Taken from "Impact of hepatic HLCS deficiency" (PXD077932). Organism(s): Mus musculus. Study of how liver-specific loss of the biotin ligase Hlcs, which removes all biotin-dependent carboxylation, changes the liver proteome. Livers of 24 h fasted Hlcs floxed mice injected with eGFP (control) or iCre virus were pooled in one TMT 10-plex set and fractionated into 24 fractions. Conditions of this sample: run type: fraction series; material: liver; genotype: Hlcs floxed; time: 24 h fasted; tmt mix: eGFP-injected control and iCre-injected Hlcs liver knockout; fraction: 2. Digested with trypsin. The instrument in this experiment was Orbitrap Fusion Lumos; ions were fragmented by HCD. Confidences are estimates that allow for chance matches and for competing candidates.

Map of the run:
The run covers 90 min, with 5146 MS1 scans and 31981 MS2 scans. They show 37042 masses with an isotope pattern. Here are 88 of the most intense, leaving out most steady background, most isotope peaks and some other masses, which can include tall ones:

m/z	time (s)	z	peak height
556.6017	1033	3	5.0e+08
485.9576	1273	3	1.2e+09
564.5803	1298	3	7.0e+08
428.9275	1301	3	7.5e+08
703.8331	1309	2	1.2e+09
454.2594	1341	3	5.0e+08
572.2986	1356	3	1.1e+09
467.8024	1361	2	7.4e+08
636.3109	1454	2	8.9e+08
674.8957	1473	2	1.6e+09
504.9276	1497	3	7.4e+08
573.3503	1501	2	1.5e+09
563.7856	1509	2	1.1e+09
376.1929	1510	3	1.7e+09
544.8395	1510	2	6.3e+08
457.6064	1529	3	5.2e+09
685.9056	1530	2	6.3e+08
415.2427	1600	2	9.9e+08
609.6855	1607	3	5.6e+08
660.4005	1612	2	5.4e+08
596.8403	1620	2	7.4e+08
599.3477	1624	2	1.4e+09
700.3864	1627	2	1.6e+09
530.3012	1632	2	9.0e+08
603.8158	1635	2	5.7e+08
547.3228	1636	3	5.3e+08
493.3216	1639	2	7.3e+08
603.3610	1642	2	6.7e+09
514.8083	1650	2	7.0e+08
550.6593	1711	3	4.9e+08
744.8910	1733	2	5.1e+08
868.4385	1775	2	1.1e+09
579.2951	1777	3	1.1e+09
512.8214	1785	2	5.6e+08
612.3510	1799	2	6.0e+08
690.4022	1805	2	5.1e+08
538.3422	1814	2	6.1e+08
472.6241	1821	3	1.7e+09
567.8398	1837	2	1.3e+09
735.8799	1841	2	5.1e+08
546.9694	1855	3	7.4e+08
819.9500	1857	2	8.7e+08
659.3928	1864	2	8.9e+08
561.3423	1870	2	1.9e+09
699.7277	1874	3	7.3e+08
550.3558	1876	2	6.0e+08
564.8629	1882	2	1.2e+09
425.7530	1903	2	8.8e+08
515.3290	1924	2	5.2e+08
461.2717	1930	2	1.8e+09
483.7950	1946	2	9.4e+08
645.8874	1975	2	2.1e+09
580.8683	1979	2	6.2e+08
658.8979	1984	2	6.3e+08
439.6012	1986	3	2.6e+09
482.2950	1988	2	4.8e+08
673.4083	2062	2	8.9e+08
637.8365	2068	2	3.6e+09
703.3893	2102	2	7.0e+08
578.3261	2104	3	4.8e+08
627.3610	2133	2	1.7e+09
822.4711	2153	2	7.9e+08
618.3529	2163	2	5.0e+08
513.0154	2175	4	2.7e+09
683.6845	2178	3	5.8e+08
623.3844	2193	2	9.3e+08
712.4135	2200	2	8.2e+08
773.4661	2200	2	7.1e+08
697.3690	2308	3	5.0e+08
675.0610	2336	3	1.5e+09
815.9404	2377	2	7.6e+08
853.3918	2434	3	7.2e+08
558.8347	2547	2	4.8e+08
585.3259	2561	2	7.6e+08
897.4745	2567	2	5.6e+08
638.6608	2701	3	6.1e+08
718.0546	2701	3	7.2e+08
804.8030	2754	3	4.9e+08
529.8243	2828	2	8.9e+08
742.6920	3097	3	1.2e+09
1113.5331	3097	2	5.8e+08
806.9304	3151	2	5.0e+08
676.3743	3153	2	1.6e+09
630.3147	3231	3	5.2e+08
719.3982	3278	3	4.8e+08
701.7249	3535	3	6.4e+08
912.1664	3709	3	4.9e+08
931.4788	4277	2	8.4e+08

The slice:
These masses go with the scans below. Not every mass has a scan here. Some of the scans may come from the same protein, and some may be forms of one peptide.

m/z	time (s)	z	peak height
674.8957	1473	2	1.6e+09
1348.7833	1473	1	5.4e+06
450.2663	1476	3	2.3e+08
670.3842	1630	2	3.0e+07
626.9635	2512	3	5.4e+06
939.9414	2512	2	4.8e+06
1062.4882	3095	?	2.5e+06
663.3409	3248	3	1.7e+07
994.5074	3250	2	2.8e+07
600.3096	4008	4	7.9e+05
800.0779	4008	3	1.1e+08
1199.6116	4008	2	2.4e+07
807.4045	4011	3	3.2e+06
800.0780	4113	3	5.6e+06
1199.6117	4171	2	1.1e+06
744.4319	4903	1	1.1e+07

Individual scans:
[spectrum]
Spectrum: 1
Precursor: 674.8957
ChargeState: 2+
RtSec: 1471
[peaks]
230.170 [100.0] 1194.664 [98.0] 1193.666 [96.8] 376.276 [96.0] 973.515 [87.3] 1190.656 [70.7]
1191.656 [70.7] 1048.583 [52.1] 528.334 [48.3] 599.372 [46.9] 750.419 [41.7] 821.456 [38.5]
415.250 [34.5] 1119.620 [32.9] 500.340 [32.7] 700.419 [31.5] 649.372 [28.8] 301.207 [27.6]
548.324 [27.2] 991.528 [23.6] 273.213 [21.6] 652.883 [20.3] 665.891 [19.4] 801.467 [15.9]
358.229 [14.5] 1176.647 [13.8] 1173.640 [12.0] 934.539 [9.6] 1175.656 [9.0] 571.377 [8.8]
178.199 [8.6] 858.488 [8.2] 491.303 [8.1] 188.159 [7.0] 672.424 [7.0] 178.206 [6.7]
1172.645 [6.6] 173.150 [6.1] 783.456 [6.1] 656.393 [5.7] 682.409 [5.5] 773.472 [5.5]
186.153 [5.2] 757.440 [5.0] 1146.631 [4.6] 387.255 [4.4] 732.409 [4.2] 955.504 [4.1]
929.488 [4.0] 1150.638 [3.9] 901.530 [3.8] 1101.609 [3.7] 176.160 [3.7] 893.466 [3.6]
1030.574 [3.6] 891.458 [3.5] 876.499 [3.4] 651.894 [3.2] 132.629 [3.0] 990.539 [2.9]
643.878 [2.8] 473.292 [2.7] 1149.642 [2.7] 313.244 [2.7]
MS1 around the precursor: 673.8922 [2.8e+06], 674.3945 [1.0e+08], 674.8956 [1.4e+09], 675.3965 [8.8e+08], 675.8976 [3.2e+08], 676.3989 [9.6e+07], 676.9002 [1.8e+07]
Matched peaks:
- y1 +K[TMT6plex], 376.276
- y2 +D, 491.303
- y3 +G, 548.324
- y4 +T, 649.372
- y5 +T, 750.419
- y6 +A, 821.456
- y7 +L, 934.539
- y9 +GG, 1048.583
- b1 +[TMT6plex]-A, 301.207
- b2 +G, 358.229
- b3 +G, 415.250
- b4 +L, 528.334
- b5 +A, 599.372
- b6 +T, 700.419
- b7 +T, 801.467
- b8 +G, 858.488
- b9 +D, 973.515
- y2-H2O, 473.292
- y5-H2O, 732.409
- y9-H2O, 1030.574
- b6-H2O, 682.409
- b7-H2O, 783.456
- b9-H2O, 955.504
- a1, 273.213
- a3, 387.255
- a4, 500.340
- a5, 571.377
- a6, 672.424
- a7, 773.472
- p-H2O 2+, 665.891
- intact tag, 230.170
Plausible peptides:
- [TMT6plex]-AGGLATTGDK[TMT6plex] (99%)
From: Fructose-1,6-bisphosphatase 1 (Fbp1, Q9QXD6)

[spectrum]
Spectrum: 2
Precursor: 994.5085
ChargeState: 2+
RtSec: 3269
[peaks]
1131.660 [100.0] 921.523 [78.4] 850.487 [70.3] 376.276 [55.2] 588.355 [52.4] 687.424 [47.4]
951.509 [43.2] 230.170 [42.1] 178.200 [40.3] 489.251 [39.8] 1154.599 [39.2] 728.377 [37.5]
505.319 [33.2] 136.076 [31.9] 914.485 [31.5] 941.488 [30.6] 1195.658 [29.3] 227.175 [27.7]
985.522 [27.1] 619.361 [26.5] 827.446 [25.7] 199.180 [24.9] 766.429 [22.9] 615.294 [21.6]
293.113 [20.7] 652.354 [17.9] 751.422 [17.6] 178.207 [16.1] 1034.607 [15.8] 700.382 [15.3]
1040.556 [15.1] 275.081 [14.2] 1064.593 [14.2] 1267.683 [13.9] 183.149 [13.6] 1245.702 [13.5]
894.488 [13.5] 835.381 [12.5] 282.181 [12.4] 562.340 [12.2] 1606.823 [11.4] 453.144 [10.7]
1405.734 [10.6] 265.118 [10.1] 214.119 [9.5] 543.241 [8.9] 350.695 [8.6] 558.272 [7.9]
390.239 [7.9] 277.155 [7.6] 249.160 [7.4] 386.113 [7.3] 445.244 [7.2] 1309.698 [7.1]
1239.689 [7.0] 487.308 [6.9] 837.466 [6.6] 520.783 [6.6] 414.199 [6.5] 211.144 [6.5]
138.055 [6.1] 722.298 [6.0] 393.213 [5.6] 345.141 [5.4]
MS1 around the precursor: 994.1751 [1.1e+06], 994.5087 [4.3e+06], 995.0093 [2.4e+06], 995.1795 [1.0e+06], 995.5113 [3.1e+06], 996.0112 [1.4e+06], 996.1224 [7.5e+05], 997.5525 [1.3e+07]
Matched peaks:
- y1 +K[TMT6plex], 376.276
- y2 +E, 505.319
- y3 +M[Oxidation], 652.354
- y4 +V, 751.422
- y5 +Y, 914.485
- y6 +A, 985.522
- y8 +PI, 1195.658
- y9 +N, 1309.698
- b2 +LL, 227.175
- b3 +Y, 390.239
- y2-H2O, 487.308
- y3-CH4SO, 588.355
- y4-CH4SO, 687.424
- y5-CH4SO, 850.487
- y6-CH4SO, 921.523
- y7-CH4SO, 1034.607
- y8-CH4SO, 1131.660
- y9-CH4SO, 1245.702
- y10-CH4SO, 1405.734
- a2, 199.180
- internal-PIA, 282.181
- internal-PIAY, 445.244
- internal-YEC[Carbamidomethyl], 453.144
- imm Y, 136.076
- intact tag, 230.170
Plausible peptides:
- LLYEC[Carbamidomethyl]NPIAYVM[Oxidation]EK[TMT6plex] (99%)
From: Fructose-1,6-bisphosphatase 1 (Fbp1, Q9QXD6)

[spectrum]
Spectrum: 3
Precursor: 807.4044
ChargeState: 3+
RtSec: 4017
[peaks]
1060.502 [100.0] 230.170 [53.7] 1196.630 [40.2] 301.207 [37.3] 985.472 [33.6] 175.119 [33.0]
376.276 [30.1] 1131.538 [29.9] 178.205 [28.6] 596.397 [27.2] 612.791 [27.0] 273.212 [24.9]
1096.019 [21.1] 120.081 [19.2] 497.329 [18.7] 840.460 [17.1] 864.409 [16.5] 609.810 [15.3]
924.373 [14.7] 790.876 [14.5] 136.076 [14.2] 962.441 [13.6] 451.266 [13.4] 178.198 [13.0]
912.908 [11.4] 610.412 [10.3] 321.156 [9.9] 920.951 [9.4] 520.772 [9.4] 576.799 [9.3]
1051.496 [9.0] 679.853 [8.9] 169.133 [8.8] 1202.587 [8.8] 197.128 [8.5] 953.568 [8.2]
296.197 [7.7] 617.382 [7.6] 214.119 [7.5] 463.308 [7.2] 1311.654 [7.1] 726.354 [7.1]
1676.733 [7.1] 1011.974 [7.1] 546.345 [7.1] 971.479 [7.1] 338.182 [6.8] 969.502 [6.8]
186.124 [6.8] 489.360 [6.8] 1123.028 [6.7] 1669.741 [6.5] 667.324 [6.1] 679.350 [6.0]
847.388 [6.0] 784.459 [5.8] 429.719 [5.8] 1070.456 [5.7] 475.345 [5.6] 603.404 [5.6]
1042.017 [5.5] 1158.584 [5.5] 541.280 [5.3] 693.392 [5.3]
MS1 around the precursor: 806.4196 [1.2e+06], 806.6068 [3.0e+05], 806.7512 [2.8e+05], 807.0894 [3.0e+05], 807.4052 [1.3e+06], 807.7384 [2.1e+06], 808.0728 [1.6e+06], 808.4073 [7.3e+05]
Matched peaks:
- y1 +R, 175.119
- y2 +Y, 338.182
- y3 +I, 451.266
- y5 +LE, 693.392
- y6 +F, 840.460
- y7 +E, 969.502
- y9 +VQ, 1196.630
- y10 +D, 1311.654
- y14 2+, 847.388
- y15 2+ +M, 912.908
- y16 2+ +V, 962.441
- y17 2+ +V, 1011.974
- y18 2+ +P, 1060.502
- b1 +[TMT6plex]-A, 301.207
- b3 +PV, 497.329
- b4 +V, 596.397
- b6 +MG, 784.459
- y2-NH3, 321.156
- y14-NH3, 1676.733
- y18-H2O 2+, 1051.496
- a1, 273.212
- internal-PV-CO, 169.133
- internal-PV, 197.128
- internal-PVV, 296.197
- imm F, 120.081
- imm Y, 136.076
- intact tag, 230.170
Plausible peptides:
- [TMT6plex]-APVVMGSSEDVQEFLEIYR + a sodium ion in place of a proton (+21.982 Da) (site open) (90%)
From: Fructose-1,6-bisphosphatase 1 (Fbp1, Q9QXD6)

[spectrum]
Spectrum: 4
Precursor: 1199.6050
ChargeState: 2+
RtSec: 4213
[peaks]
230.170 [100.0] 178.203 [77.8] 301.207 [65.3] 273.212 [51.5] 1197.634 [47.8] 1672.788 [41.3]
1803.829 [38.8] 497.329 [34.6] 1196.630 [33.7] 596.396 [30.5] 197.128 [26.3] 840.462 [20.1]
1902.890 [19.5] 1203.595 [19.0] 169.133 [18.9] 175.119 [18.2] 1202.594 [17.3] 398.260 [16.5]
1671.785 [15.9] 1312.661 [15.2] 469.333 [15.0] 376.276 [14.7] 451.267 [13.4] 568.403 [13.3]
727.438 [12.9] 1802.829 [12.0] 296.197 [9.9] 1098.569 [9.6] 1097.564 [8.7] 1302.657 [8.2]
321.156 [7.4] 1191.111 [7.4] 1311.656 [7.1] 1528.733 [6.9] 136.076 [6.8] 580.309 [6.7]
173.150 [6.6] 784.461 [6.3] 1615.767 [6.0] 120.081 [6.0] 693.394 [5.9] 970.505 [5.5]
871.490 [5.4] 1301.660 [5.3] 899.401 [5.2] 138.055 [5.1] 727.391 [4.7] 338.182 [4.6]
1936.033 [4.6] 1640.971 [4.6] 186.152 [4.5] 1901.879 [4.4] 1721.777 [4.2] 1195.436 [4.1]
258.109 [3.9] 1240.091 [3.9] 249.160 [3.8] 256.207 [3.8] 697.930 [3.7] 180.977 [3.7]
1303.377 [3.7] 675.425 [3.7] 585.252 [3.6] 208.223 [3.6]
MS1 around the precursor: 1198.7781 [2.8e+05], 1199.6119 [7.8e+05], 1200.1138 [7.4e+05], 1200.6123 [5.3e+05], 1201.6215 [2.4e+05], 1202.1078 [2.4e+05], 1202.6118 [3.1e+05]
Against scan 3, this peptide measures about 22.00 Da lighter. Recurring here: that scan's b6, y1, y2, y3, y5, y6, y9 and y10.
Matched peaks:
- y1 +R, 175.119
- y2 +Y, 338.182
- y3 +I, 451.267
- y4 +E, 580.309
- y5 +L, 693.394
- y6 +F, 840.462
- y8 +QE, 1097.564
- y9 +V, 1196.630
- y10 +D, 1311.656
- y14, 1671.785
- y15 +M, 1802.829
- y16 +V, 1901.879
- b1 +[TMT6plex]-A, 301.207
- b2 +P, 398.260
- b3 +V, 497.329
- b4 +V, 596.396
- b5 +M, 727.438
- b6 +G, 784.461
- b7 +S, 871.490
- b10 +SED, 1202.594
- b11 +V, 1301.660
- y2-NH3, 321.156
- a1, 273.212
- a3, 469.333
- a4, 568.403
- internal-PV-CO, 169.133
- internal-PV, 197.128
- internal-QE, 258.109
- internal-PVV, 296.197
- imm F, 120.081
- imm Y, 136.076
- intact tag, 230.170
- y8 M+1, 1098.569
- y9 M+1, 1197.634
- b10 M+1, 1203.595
- b11 M+1, 1302.657
Plausible peptides:
- [TMT6plex]-APVVMGSSEDVQEFLEIYR (90%)
From: Fructose-1,6-bisphosphatase 1 (Fbp1, Q9QXD6)

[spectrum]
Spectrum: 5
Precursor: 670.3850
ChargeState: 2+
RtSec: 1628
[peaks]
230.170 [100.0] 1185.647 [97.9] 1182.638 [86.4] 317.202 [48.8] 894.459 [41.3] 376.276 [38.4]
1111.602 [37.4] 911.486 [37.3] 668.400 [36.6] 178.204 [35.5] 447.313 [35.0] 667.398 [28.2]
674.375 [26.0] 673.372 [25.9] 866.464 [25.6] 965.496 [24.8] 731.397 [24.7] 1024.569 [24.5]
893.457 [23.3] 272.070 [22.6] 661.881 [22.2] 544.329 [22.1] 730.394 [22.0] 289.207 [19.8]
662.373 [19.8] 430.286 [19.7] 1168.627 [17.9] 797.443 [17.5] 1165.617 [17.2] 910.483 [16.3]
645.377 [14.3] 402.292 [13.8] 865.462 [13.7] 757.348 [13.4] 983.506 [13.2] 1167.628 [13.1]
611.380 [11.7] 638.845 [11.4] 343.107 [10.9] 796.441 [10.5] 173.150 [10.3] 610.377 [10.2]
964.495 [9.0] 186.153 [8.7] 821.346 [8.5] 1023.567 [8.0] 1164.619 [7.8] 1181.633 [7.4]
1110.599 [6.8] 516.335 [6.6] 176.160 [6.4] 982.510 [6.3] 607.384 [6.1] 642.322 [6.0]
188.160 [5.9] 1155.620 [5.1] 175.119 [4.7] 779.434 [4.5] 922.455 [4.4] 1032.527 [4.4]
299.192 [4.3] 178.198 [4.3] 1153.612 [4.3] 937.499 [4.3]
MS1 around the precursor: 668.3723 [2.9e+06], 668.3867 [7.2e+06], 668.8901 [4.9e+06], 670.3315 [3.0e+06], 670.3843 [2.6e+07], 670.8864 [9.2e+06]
Matched peaks:
- y1 +K[TMT6plex], 376.276
- y2 +A, 447.313
- y3 +Y, 610.377
- y4 +G, 667.398
- y5 +E, 796.441
- y6 +N, 910.483
- y7 +L, 1023.567
- b1 +[TMT6plex]-S, 317.202
- b2 +L, 430.286
- b3 +N, 544.329
- b4 +E, 673.372
- b5 +G, 730.394
- b6 +Y, 893.457
- b7 +A, 964.495
- a1, 289.207
- a2, 402.292
- a3, 516.335
- a4, 645.377
- a6, 865.462
- intact tag, 230.170
Plausible peptides:
- [TMT6plex]-SLNEGYAK[TMT6plex] (99%)
From: Fructose-1,6-bisphosphatase 1 (Fbp1, Q9QXD6) (or a close relative)

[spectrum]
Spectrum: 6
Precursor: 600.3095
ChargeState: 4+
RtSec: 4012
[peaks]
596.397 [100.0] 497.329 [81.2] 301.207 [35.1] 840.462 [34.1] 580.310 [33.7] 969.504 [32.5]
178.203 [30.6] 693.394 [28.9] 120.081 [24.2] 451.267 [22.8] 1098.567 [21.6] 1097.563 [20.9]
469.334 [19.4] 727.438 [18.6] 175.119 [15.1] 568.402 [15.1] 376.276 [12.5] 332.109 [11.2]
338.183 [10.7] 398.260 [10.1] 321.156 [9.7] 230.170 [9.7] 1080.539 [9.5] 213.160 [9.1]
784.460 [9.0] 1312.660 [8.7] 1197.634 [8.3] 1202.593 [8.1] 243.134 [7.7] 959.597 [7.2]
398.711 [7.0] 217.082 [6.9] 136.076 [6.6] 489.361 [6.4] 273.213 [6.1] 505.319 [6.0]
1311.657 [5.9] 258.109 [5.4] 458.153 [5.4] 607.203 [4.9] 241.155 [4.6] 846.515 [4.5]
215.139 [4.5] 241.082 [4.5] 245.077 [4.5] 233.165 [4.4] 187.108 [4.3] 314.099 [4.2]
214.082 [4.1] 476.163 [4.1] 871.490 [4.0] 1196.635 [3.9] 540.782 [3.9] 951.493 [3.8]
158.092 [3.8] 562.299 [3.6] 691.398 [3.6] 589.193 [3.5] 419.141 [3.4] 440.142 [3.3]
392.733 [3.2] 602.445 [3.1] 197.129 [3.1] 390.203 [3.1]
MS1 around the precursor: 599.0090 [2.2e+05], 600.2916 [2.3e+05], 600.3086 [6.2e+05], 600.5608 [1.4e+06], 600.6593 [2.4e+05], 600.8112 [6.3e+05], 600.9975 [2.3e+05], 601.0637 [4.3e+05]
The same neutral mass as scan 4, at another charge, but 3 min earlier. Shared peaks include that scan's y2, y3, y4, y5, y6, y8, y9 and y10.
Matched peaks:
- y1 +R, 175.119
- y2 +Y, 338.183
- y3 +I, 451.267
- y4 +E, 580.310
- y5 +L, 693.394
- y6 +F, 840.462
- y7 +E, 969.504
- y8 +Q, 1097.563
- y9 +V, 1196.635
- y10 +D, 1311.657
- b1 +[TMT6plex]-A, 301.207
- b2 +P, 398.260
- b3 +V, 497.329
- b4 +V, 596.397
- b5 +M, 727.438
- b6 +G, 784.460
- b7 +S, 871.490
- b10 +SED, 1202.593
- y1-NH3, 158.092
- y2-NH3, 321.156
- y4-H2O, 562.299
- y7-H2O, 951.493
- y8-NH3, 1080.539
- a1, 273.213
- a3, 469.334
- a4, 568.402
- internal-PV, 197.129
- internal-LE-CO, 215.139
- internal-SE, 217.082
- internal-LE, 243.134
- internal-ED, 245.077
- internal-QE, 258.109
- internal-SED-H2O, 314.099
- internal-SED, 332.109
- internal-EFL, 390.203
- internal-SSED, 419.141
- imm F, 120.081
- imm Y, 136.076
- intact tag, 230.170
- y8 M+1, 1098.567
- y10 M+1, 1312.660
Plausible peptides:
- [TMT6plex]-APVVMGSSEDVQEFLEIYR (99%)
From: Fructose-1,6-bisphosphatase 1 (Fbp1, Q9QXD6)

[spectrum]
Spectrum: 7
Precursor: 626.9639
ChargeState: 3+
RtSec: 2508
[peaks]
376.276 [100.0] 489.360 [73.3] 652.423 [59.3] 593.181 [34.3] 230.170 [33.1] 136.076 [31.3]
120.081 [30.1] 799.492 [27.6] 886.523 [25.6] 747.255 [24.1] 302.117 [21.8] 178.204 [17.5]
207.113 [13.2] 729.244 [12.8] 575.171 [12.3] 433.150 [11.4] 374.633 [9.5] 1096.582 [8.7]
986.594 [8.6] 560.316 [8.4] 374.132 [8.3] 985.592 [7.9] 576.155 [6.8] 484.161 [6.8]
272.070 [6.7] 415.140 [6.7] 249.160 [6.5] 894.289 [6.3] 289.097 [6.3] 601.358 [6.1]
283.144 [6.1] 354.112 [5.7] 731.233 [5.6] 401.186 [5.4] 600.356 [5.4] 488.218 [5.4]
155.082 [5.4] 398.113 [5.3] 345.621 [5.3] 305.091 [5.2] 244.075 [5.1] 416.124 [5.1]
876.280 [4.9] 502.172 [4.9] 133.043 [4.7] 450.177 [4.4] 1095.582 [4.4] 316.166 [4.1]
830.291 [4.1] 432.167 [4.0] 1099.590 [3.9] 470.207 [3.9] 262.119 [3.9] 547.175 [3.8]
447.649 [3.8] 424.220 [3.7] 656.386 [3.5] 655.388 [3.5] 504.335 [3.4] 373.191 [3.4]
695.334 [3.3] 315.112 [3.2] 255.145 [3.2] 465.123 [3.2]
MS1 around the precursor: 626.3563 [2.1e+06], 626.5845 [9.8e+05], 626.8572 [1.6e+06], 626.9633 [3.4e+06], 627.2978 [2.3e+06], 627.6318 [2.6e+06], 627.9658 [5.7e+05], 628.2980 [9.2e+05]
Matched peaks:
- y1 +K[TMT6plex], 376.276
- y2 +I, 489.360
- y3 +Y, 652.423
- y4 +F, 799.492
- y5 +S, 886.523
- y6 +V, 985.592
- b2 +QC[Carbamidomethyl], 289.097
- b4 +SG, 433.150
- b5 +C[Carbamidomethyl], 593.181
- b7 +PG, 747.255
- b8 +M[Oxidation], 894.289
- b2-NH3, 272.070
- b4-H2O, 415.140
- b4-NH3, 416.124
- b5-H2O, 575.171
- b5-NH3, 576.155
- b7-H2O, 729.244
- b8-CH4SO, 830.291
- b8-H2O, 876.280
- internal-PG, 155.082
- internal-PGM[Oxidation], 302.117
- internal-C[Carbamidomethyl]SG, 305.091
- internal-GC[Carbamidomethyl]P, 315.112
- internal-PGM[Oxidation]V, 401.186
- internal-FYI, 424.220
- internal-C[Carbamidomethyl]SGC[Carbamidomethyl], 465.123
- internal-PGM[Oxidation]VS, 488.218
- imm F, 120.081
- imm C(cam), 133.043
- imm Y, 136.076
- intact tag, 230.170
- y6 M+1, 986.594
Plausible peptides:
- QC[Carbamidomethyl]SGC[Carbamidomethyl]PGM[Oxidation]VSFYIK[TMT6plex] (99%)
From: Cystathionine gamma-lyase (Cth, Q8VCN5)

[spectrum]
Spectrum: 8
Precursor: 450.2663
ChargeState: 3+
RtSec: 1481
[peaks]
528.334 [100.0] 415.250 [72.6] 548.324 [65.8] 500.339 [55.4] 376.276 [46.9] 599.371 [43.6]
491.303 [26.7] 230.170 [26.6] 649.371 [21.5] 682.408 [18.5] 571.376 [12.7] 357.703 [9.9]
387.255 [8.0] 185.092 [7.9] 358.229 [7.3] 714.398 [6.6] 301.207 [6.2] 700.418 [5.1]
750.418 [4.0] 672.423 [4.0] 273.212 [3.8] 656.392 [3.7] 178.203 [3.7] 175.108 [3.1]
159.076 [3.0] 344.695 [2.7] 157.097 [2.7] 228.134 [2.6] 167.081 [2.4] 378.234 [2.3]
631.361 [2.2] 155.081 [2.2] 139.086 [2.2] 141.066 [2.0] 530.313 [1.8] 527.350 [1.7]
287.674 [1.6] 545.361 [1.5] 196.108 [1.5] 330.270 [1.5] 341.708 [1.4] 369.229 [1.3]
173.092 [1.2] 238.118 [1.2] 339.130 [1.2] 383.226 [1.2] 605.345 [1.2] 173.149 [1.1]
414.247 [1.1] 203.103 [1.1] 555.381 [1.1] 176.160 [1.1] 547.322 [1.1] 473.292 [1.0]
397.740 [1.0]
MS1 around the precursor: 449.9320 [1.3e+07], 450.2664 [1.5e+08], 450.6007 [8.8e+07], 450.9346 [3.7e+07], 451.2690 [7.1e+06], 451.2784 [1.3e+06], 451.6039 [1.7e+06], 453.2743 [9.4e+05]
The same neutral mass as scan 1, at another charge and at about the same time. The peaks in common include that scan's b4, b5, b6, y1, y2, y3, y4 and y5.
Matched peaks:
- y1 +K[TMT6plex], 376.276
- y2 +D, 491.303
- y3 +G, 548.324
- y4 +T, 649.371
- y5 +T, 750.418
- b1 +[TMT6plex]-A, 301.207
- b2 +G, 358.229
- b3 +G, 415.250
- b4 +L, 528.334
- b5 +A, 599.371
- b6 +T, 700.418
- y2-H2O, 473.292
- y3-H2O, 530.313
- y4-H2O, 631.361
- b6-H2O, 682.408
- a1, 273.212
- a3, 387.255
- a4, 500.339
- a5, 571.376
- a6, 672.423
- internal-TG-H2O, 141.066
- internal-AT-H2O, 155.081
- internal-TG, 159.076
- internal-AT, 173.092
- internal-TT-CO, 175.108
- internal-TT-H2O, 185.092
- internal-TT, 203.103
- internal-GGL, 228.134
- intact tag, 230.170
Plausible peptides:
- [TMT6plex]-AGGLATTGDK[TMT6plex] (99%)
From: Fructose-1,6-bisphosphatase 1 (Fbp1, Q9QXD6)

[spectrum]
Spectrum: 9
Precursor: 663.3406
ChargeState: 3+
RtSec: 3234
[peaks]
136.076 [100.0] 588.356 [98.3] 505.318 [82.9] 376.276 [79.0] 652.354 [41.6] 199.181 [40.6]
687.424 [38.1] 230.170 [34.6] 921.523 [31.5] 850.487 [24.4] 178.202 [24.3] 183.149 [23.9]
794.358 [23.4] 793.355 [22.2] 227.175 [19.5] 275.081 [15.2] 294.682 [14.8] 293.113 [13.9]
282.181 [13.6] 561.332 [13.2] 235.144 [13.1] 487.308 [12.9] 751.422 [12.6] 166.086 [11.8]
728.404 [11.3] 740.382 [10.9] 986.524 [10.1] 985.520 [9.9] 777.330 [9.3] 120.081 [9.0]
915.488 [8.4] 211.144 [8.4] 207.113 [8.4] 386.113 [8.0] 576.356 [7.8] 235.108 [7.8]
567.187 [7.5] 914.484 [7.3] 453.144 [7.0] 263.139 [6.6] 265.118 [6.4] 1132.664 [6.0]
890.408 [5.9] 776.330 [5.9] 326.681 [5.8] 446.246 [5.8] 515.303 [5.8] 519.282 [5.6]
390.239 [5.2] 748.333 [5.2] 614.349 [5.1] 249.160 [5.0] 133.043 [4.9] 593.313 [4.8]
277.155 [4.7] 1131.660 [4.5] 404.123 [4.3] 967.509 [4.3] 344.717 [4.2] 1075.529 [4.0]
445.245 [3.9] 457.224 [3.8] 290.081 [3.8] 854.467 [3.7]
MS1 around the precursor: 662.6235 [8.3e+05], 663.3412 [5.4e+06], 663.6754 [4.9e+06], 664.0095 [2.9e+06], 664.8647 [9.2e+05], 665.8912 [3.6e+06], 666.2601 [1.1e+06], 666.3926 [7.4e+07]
The same neutral mass as scan 2, at another charge. The peaks in common include scan 2's b2, b3, y1, y2, y3, y4, y5 and y6.
Matched peaks:
- y1 +K[TMT6plex], 376.276
- y2 +E, 505.318
- y3 +M[Oxidation], 652.354
- y3 2+, 326.681
- y4 +V, 751.422
- y5 +Y, 914.484
- y6 +A, 985.520
- b2 +LL, 227.175
- b3 +Y, 390.239
- b4 +E, 519.282
- b6 +C[Carbamidomethyl]N, 793.355
- b7 +P, 890.408
- y2-H2O, 487.308
- y3-CH4SO, 588.356
- y3-CH4SO 2+, 294.682
- y4-CH4SO, 687.424
- y5-CH4SO, 850.487
- y6-CH4SO, 921.523
- y6-H2O, 967.509
- y8-CH4SO, 1131.660
- b6-NH3, 776.330
- a2, 199.181
- internal-PI-CO, 183.149
- internal-AY-CO, 207.113
- internal-PI, 211.144
- internal-AY, 235.108
- internal-YV-CO, 235.144
- internal-LY-CO, 249.160
- internal-YV, 263.139
- internal-YE-CO, 265.118
- internal-C[Carbamidomethyl]N, 275.081
- internal-LY, 277.155
- internal-PIA, 282.181
- internal-EC[Carbamidomethyl], 290.081
- internal-YE, 293.113
- internal-EC[Carbamidomethyl]N-H2O, 386.113
- internal-EC[Carbamidomethyl]N, 404.123
- internal-PIAY, 445.245
- internal-YEC[Carbamidomethyl], 453.144
- internal-YEC[Carbamidomethyl]N, 567.187
- imm C(cam), 133.043
- imm Y, 136.076
- intact tag, 230.170
- y5 M+1, 915.488
- y6 M+1, 986.524
- y8-CH4SO M+1, 1132.664
Plausible peptides:
- LLYEC[Carbamidomethyl]NPIAYVM[Oxidation]EK[TMT6plex] (99%)
From: Fructose-1,6-bisphosphatase 1 (Fbp1, Q9QXD6)

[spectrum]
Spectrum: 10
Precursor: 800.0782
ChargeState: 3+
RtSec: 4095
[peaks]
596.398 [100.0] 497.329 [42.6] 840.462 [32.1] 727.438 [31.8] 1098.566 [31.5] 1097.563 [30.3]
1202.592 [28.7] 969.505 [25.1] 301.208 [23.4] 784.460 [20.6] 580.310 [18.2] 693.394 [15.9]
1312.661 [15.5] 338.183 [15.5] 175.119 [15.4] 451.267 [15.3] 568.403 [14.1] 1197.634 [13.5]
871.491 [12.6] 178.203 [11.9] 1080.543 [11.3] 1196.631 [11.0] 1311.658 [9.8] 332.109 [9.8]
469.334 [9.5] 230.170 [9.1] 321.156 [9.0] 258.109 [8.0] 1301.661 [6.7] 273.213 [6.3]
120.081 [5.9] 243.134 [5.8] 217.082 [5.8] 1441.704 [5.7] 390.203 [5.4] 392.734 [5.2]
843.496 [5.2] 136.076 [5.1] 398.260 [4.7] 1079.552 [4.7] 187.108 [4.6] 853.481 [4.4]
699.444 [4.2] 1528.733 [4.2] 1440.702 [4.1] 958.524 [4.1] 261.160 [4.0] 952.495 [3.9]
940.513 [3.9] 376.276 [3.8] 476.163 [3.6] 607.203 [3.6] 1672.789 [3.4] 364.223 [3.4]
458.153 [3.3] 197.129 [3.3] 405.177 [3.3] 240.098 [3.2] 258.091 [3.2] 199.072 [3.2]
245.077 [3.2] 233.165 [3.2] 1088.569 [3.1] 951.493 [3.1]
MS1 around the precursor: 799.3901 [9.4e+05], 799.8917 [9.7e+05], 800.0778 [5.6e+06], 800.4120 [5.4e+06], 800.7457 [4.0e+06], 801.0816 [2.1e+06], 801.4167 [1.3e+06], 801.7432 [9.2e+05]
The same neutral mass as scan 6, in a different charge state. The peaks in common include that scan's y3, y4, y5, y6, y7, y8, y9 and y10.
Matched peaks:
- y1 +R, 175.119
- y2 +Y, 338.183
- y3 +I, 451.267
- y4 +E, 580.310
- y5 +L, 693.394
- y6 +F, 840.462
- y7 +E, 969.505
- y8 +Q, 1097.563
- y9 +V, 1196.631
- y10 +D, 1311.658
- y11 +E, 1440.702
- b1 +[TMT6plex]-A, 301.208
- b2 +P, 398.260
- b3 +V, 497.329
- b4 +V, 596.398
- b5 +M, 727.438
- b6 +G, 784.460
- b7 +S, 871.491
- b8 +S, 958.524
- b10 +ED, 1202.592
- b11 +V, 1301.661
- y2-NH3, 321.156
- y7-H2O, 951.493
- y8-H2O, 1079.552
- y8-NH3, 1080.543
- b7-H2O, 853.481
- b8-H2O, 940.513
- a1, 273.213
- a3, 469.334
- a4, 568.403
- a5, 699.444
- a7, 843.496
- internal-PV, 197.129
- internal-SE-H2O, 199.072
- internal-SE, 217.082
- internal-FL-CO, 233.165
- internal-QE-H2O, 240.098
- internal-LE, 243.134
- internal-ED, 245.077
- internal-QE, 258.109
- internal-FL, 261.160
- internal-SED, 332.109
- internal-EFL, 390.203
- internal-QEF, 405.177
- imm F, 120.081
- imm Y, 136.076
- intact tag, 230.170
- y8 M+1, 1098.566
- y9 M+1, 1197.634
- y10 M+1, 1312.661
- y11 M+1, 1441.704
Plausible peptides:
- [TMT6plex]-APVVMGSSEDVQEFLEIYR (99%)
From: Fructose-1,6-bisphosphatase 1 (Fbp1, Q9QXD6)

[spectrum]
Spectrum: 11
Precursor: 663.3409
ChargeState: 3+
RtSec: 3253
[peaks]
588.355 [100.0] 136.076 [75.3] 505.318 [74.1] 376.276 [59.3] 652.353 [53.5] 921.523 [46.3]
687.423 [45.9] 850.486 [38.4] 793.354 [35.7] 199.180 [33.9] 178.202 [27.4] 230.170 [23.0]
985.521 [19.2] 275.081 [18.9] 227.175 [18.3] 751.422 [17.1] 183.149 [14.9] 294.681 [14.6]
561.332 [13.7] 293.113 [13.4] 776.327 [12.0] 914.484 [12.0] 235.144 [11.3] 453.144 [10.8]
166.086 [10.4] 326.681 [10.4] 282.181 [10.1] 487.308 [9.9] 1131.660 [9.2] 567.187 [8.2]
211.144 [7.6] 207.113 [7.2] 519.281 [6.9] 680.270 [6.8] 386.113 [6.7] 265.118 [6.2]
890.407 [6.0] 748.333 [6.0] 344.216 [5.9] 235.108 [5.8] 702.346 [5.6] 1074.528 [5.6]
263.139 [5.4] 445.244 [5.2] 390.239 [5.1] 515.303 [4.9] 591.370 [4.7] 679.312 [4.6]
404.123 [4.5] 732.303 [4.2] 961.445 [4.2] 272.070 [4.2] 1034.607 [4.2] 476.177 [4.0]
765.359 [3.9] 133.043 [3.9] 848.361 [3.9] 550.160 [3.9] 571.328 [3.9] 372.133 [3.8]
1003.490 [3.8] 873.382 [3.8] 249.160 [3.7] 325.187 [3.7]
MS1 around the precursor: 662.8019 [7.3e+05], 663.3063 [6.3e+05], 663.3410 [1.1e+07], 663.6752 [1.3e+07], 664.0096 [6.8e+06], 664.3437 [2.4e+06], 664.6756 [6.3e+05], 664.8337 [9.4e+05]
The same precursor as scan 9 and at about the same time. Shared peaks include that scan's b7, y1, y2, y3, y3 2+, y4, y5 and y6.
Matched peaks:
- y1 +K[TMT6plex], 376.276
- y2 +E, 505.318
- y3 +M[Oxidation], 652.353
- y3 2+, 326.681
- y4 +V, 751.422
- y5 +Y, 914.484
- y6 +A, 985.521
- b2 +LL, 227.175
- b3 +Y, 390.239
- b4 +E, 519.281
- b5 +C[Carbamidomethyl], 679.312
- b6 +N, 793.354
- b7 +P, 890.407
- b8 +I, 1003.490
- b9 +A, 1074.528
- y2-H2O, 487.308
- y3-CH4SO, 588.355
- y3-CH4SO 2+, 294.681
- y4-CH4SO, 687.423
- y5-CH4SO, 850.486
- y6-CH4SO, 921.523
- y7-CH4SO, 1034.607
- y8-CH4SO, 1131.660
- b6-NH3, 776.327
- b7-NH3, 873.382
- a2, 199.180
- a6, 765.359
- internal-PI-CO, 183.149
- internal-AY-CO, 207.113
- internal-PI, 211.144
- internal-AY, 235.108
- internal-YV-CO, 235.144
- internal-YV, 263.139
- internal-YE-CO, 265.118
- internal-C[Carbamidomethyl]N, 275.081
- internal-PIA, 282.181
- internal-YE, 293.113
- internal-NPI, 325.187
- internal-C[Carbamidomethyl]NP, 372.133
- internal-EC[Carbamidomethyl]N-H2O, 386.113
- internal-EC[Carbamidomethyl]N, 404.123
- internal-PIAY, 445.244
- internal-YEC[Carbamidomethyl], 453.144
- internal-YEC[Carbamidomethyl]N, 567.187
- imm C(cam), 133.043
- imm Y, 136.076
- intact tag, 230.170
Plausible peptides:
- LLYEC[Carbamidomethyl]NPIAYVM[Oxidation]EK[TMT6plex] (99%)
From: Fructose-1,6-bisphosphatase 1 (Fbp1, Q9QXD6)

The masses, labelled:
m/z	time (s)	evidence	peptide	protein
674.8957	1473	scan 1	[TMT6plex]-AGGLATTGDK[TMT6plex]	Fbp1
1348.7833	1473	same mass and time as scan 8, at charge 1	[TMT6plex]-AGGLATTGDK[TMT6plex]	Fbp1
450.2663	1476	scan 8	[TMT6plex]-AGGLATTGDK[TMT6plex]	Fbp1
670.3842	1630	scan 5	[TMT6plex]-SLNEGYAK[TMT6plex]	Fbp1 (or a close relative)
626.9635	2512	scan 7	QC[Carbamidomethyl]SGC[Carbamidomethyl]PGM[Oxidation]VSFYIK[TMT6plex]	Cth
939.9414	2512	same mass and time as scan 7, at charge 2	QC[Carbamidomethyl]SGC[Carbamidomethyl]PGM[Oxidation]VSFYIK[TMT6plex]	Cth
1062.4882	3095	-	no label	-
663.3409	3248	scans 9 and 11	LLYEC[Carbamidomethyl]NPIAYVM[Oxidation]EK[TMT6plex]	Fbp1
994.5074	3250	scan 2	LLYEC[Carbamidomethyl]NPIAYVM[Oxidation]EK[TMT6plex]	Fbp1
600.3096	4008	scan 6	[TMT6plex]-APVVMGSSEDVQEFLEIYR	Fbp1
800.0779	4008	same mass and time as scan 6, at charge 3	[TMT6plex]-APVVMGSSEDVQEFLEIYR	Fbp1
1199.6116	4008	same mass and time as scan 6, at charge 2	[TMT6plex]-APVVMGSSEDVQEFLEIYR	Fbp1
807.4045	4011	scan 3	[TMT6plex]-APVVMGSSEDVQEFLEIYR plus a sodium ion in place of a proton (+21.982 Da), site not determined	Fbp1
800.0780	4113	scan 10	[TMT6plex]-APVVMGSSEDVQEFLEIYR	Fbp1
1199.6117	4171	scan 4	[TMT6plex]-APVVMGSSEDVQEFLEIYR	Fbp1
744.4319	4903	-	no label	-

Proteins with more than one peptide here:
- Scans 1, 2, 3, 4, 5, 6, 8, 9, 10 and 11: 4 peptides of Fructose-1,6-bisphosphatase 1 (Fbp1, Q9QXD6). These scans cover residues 211-218, 278-301 and 315-333 of its 338 residues. 1 of the peptides could also come from a close relative.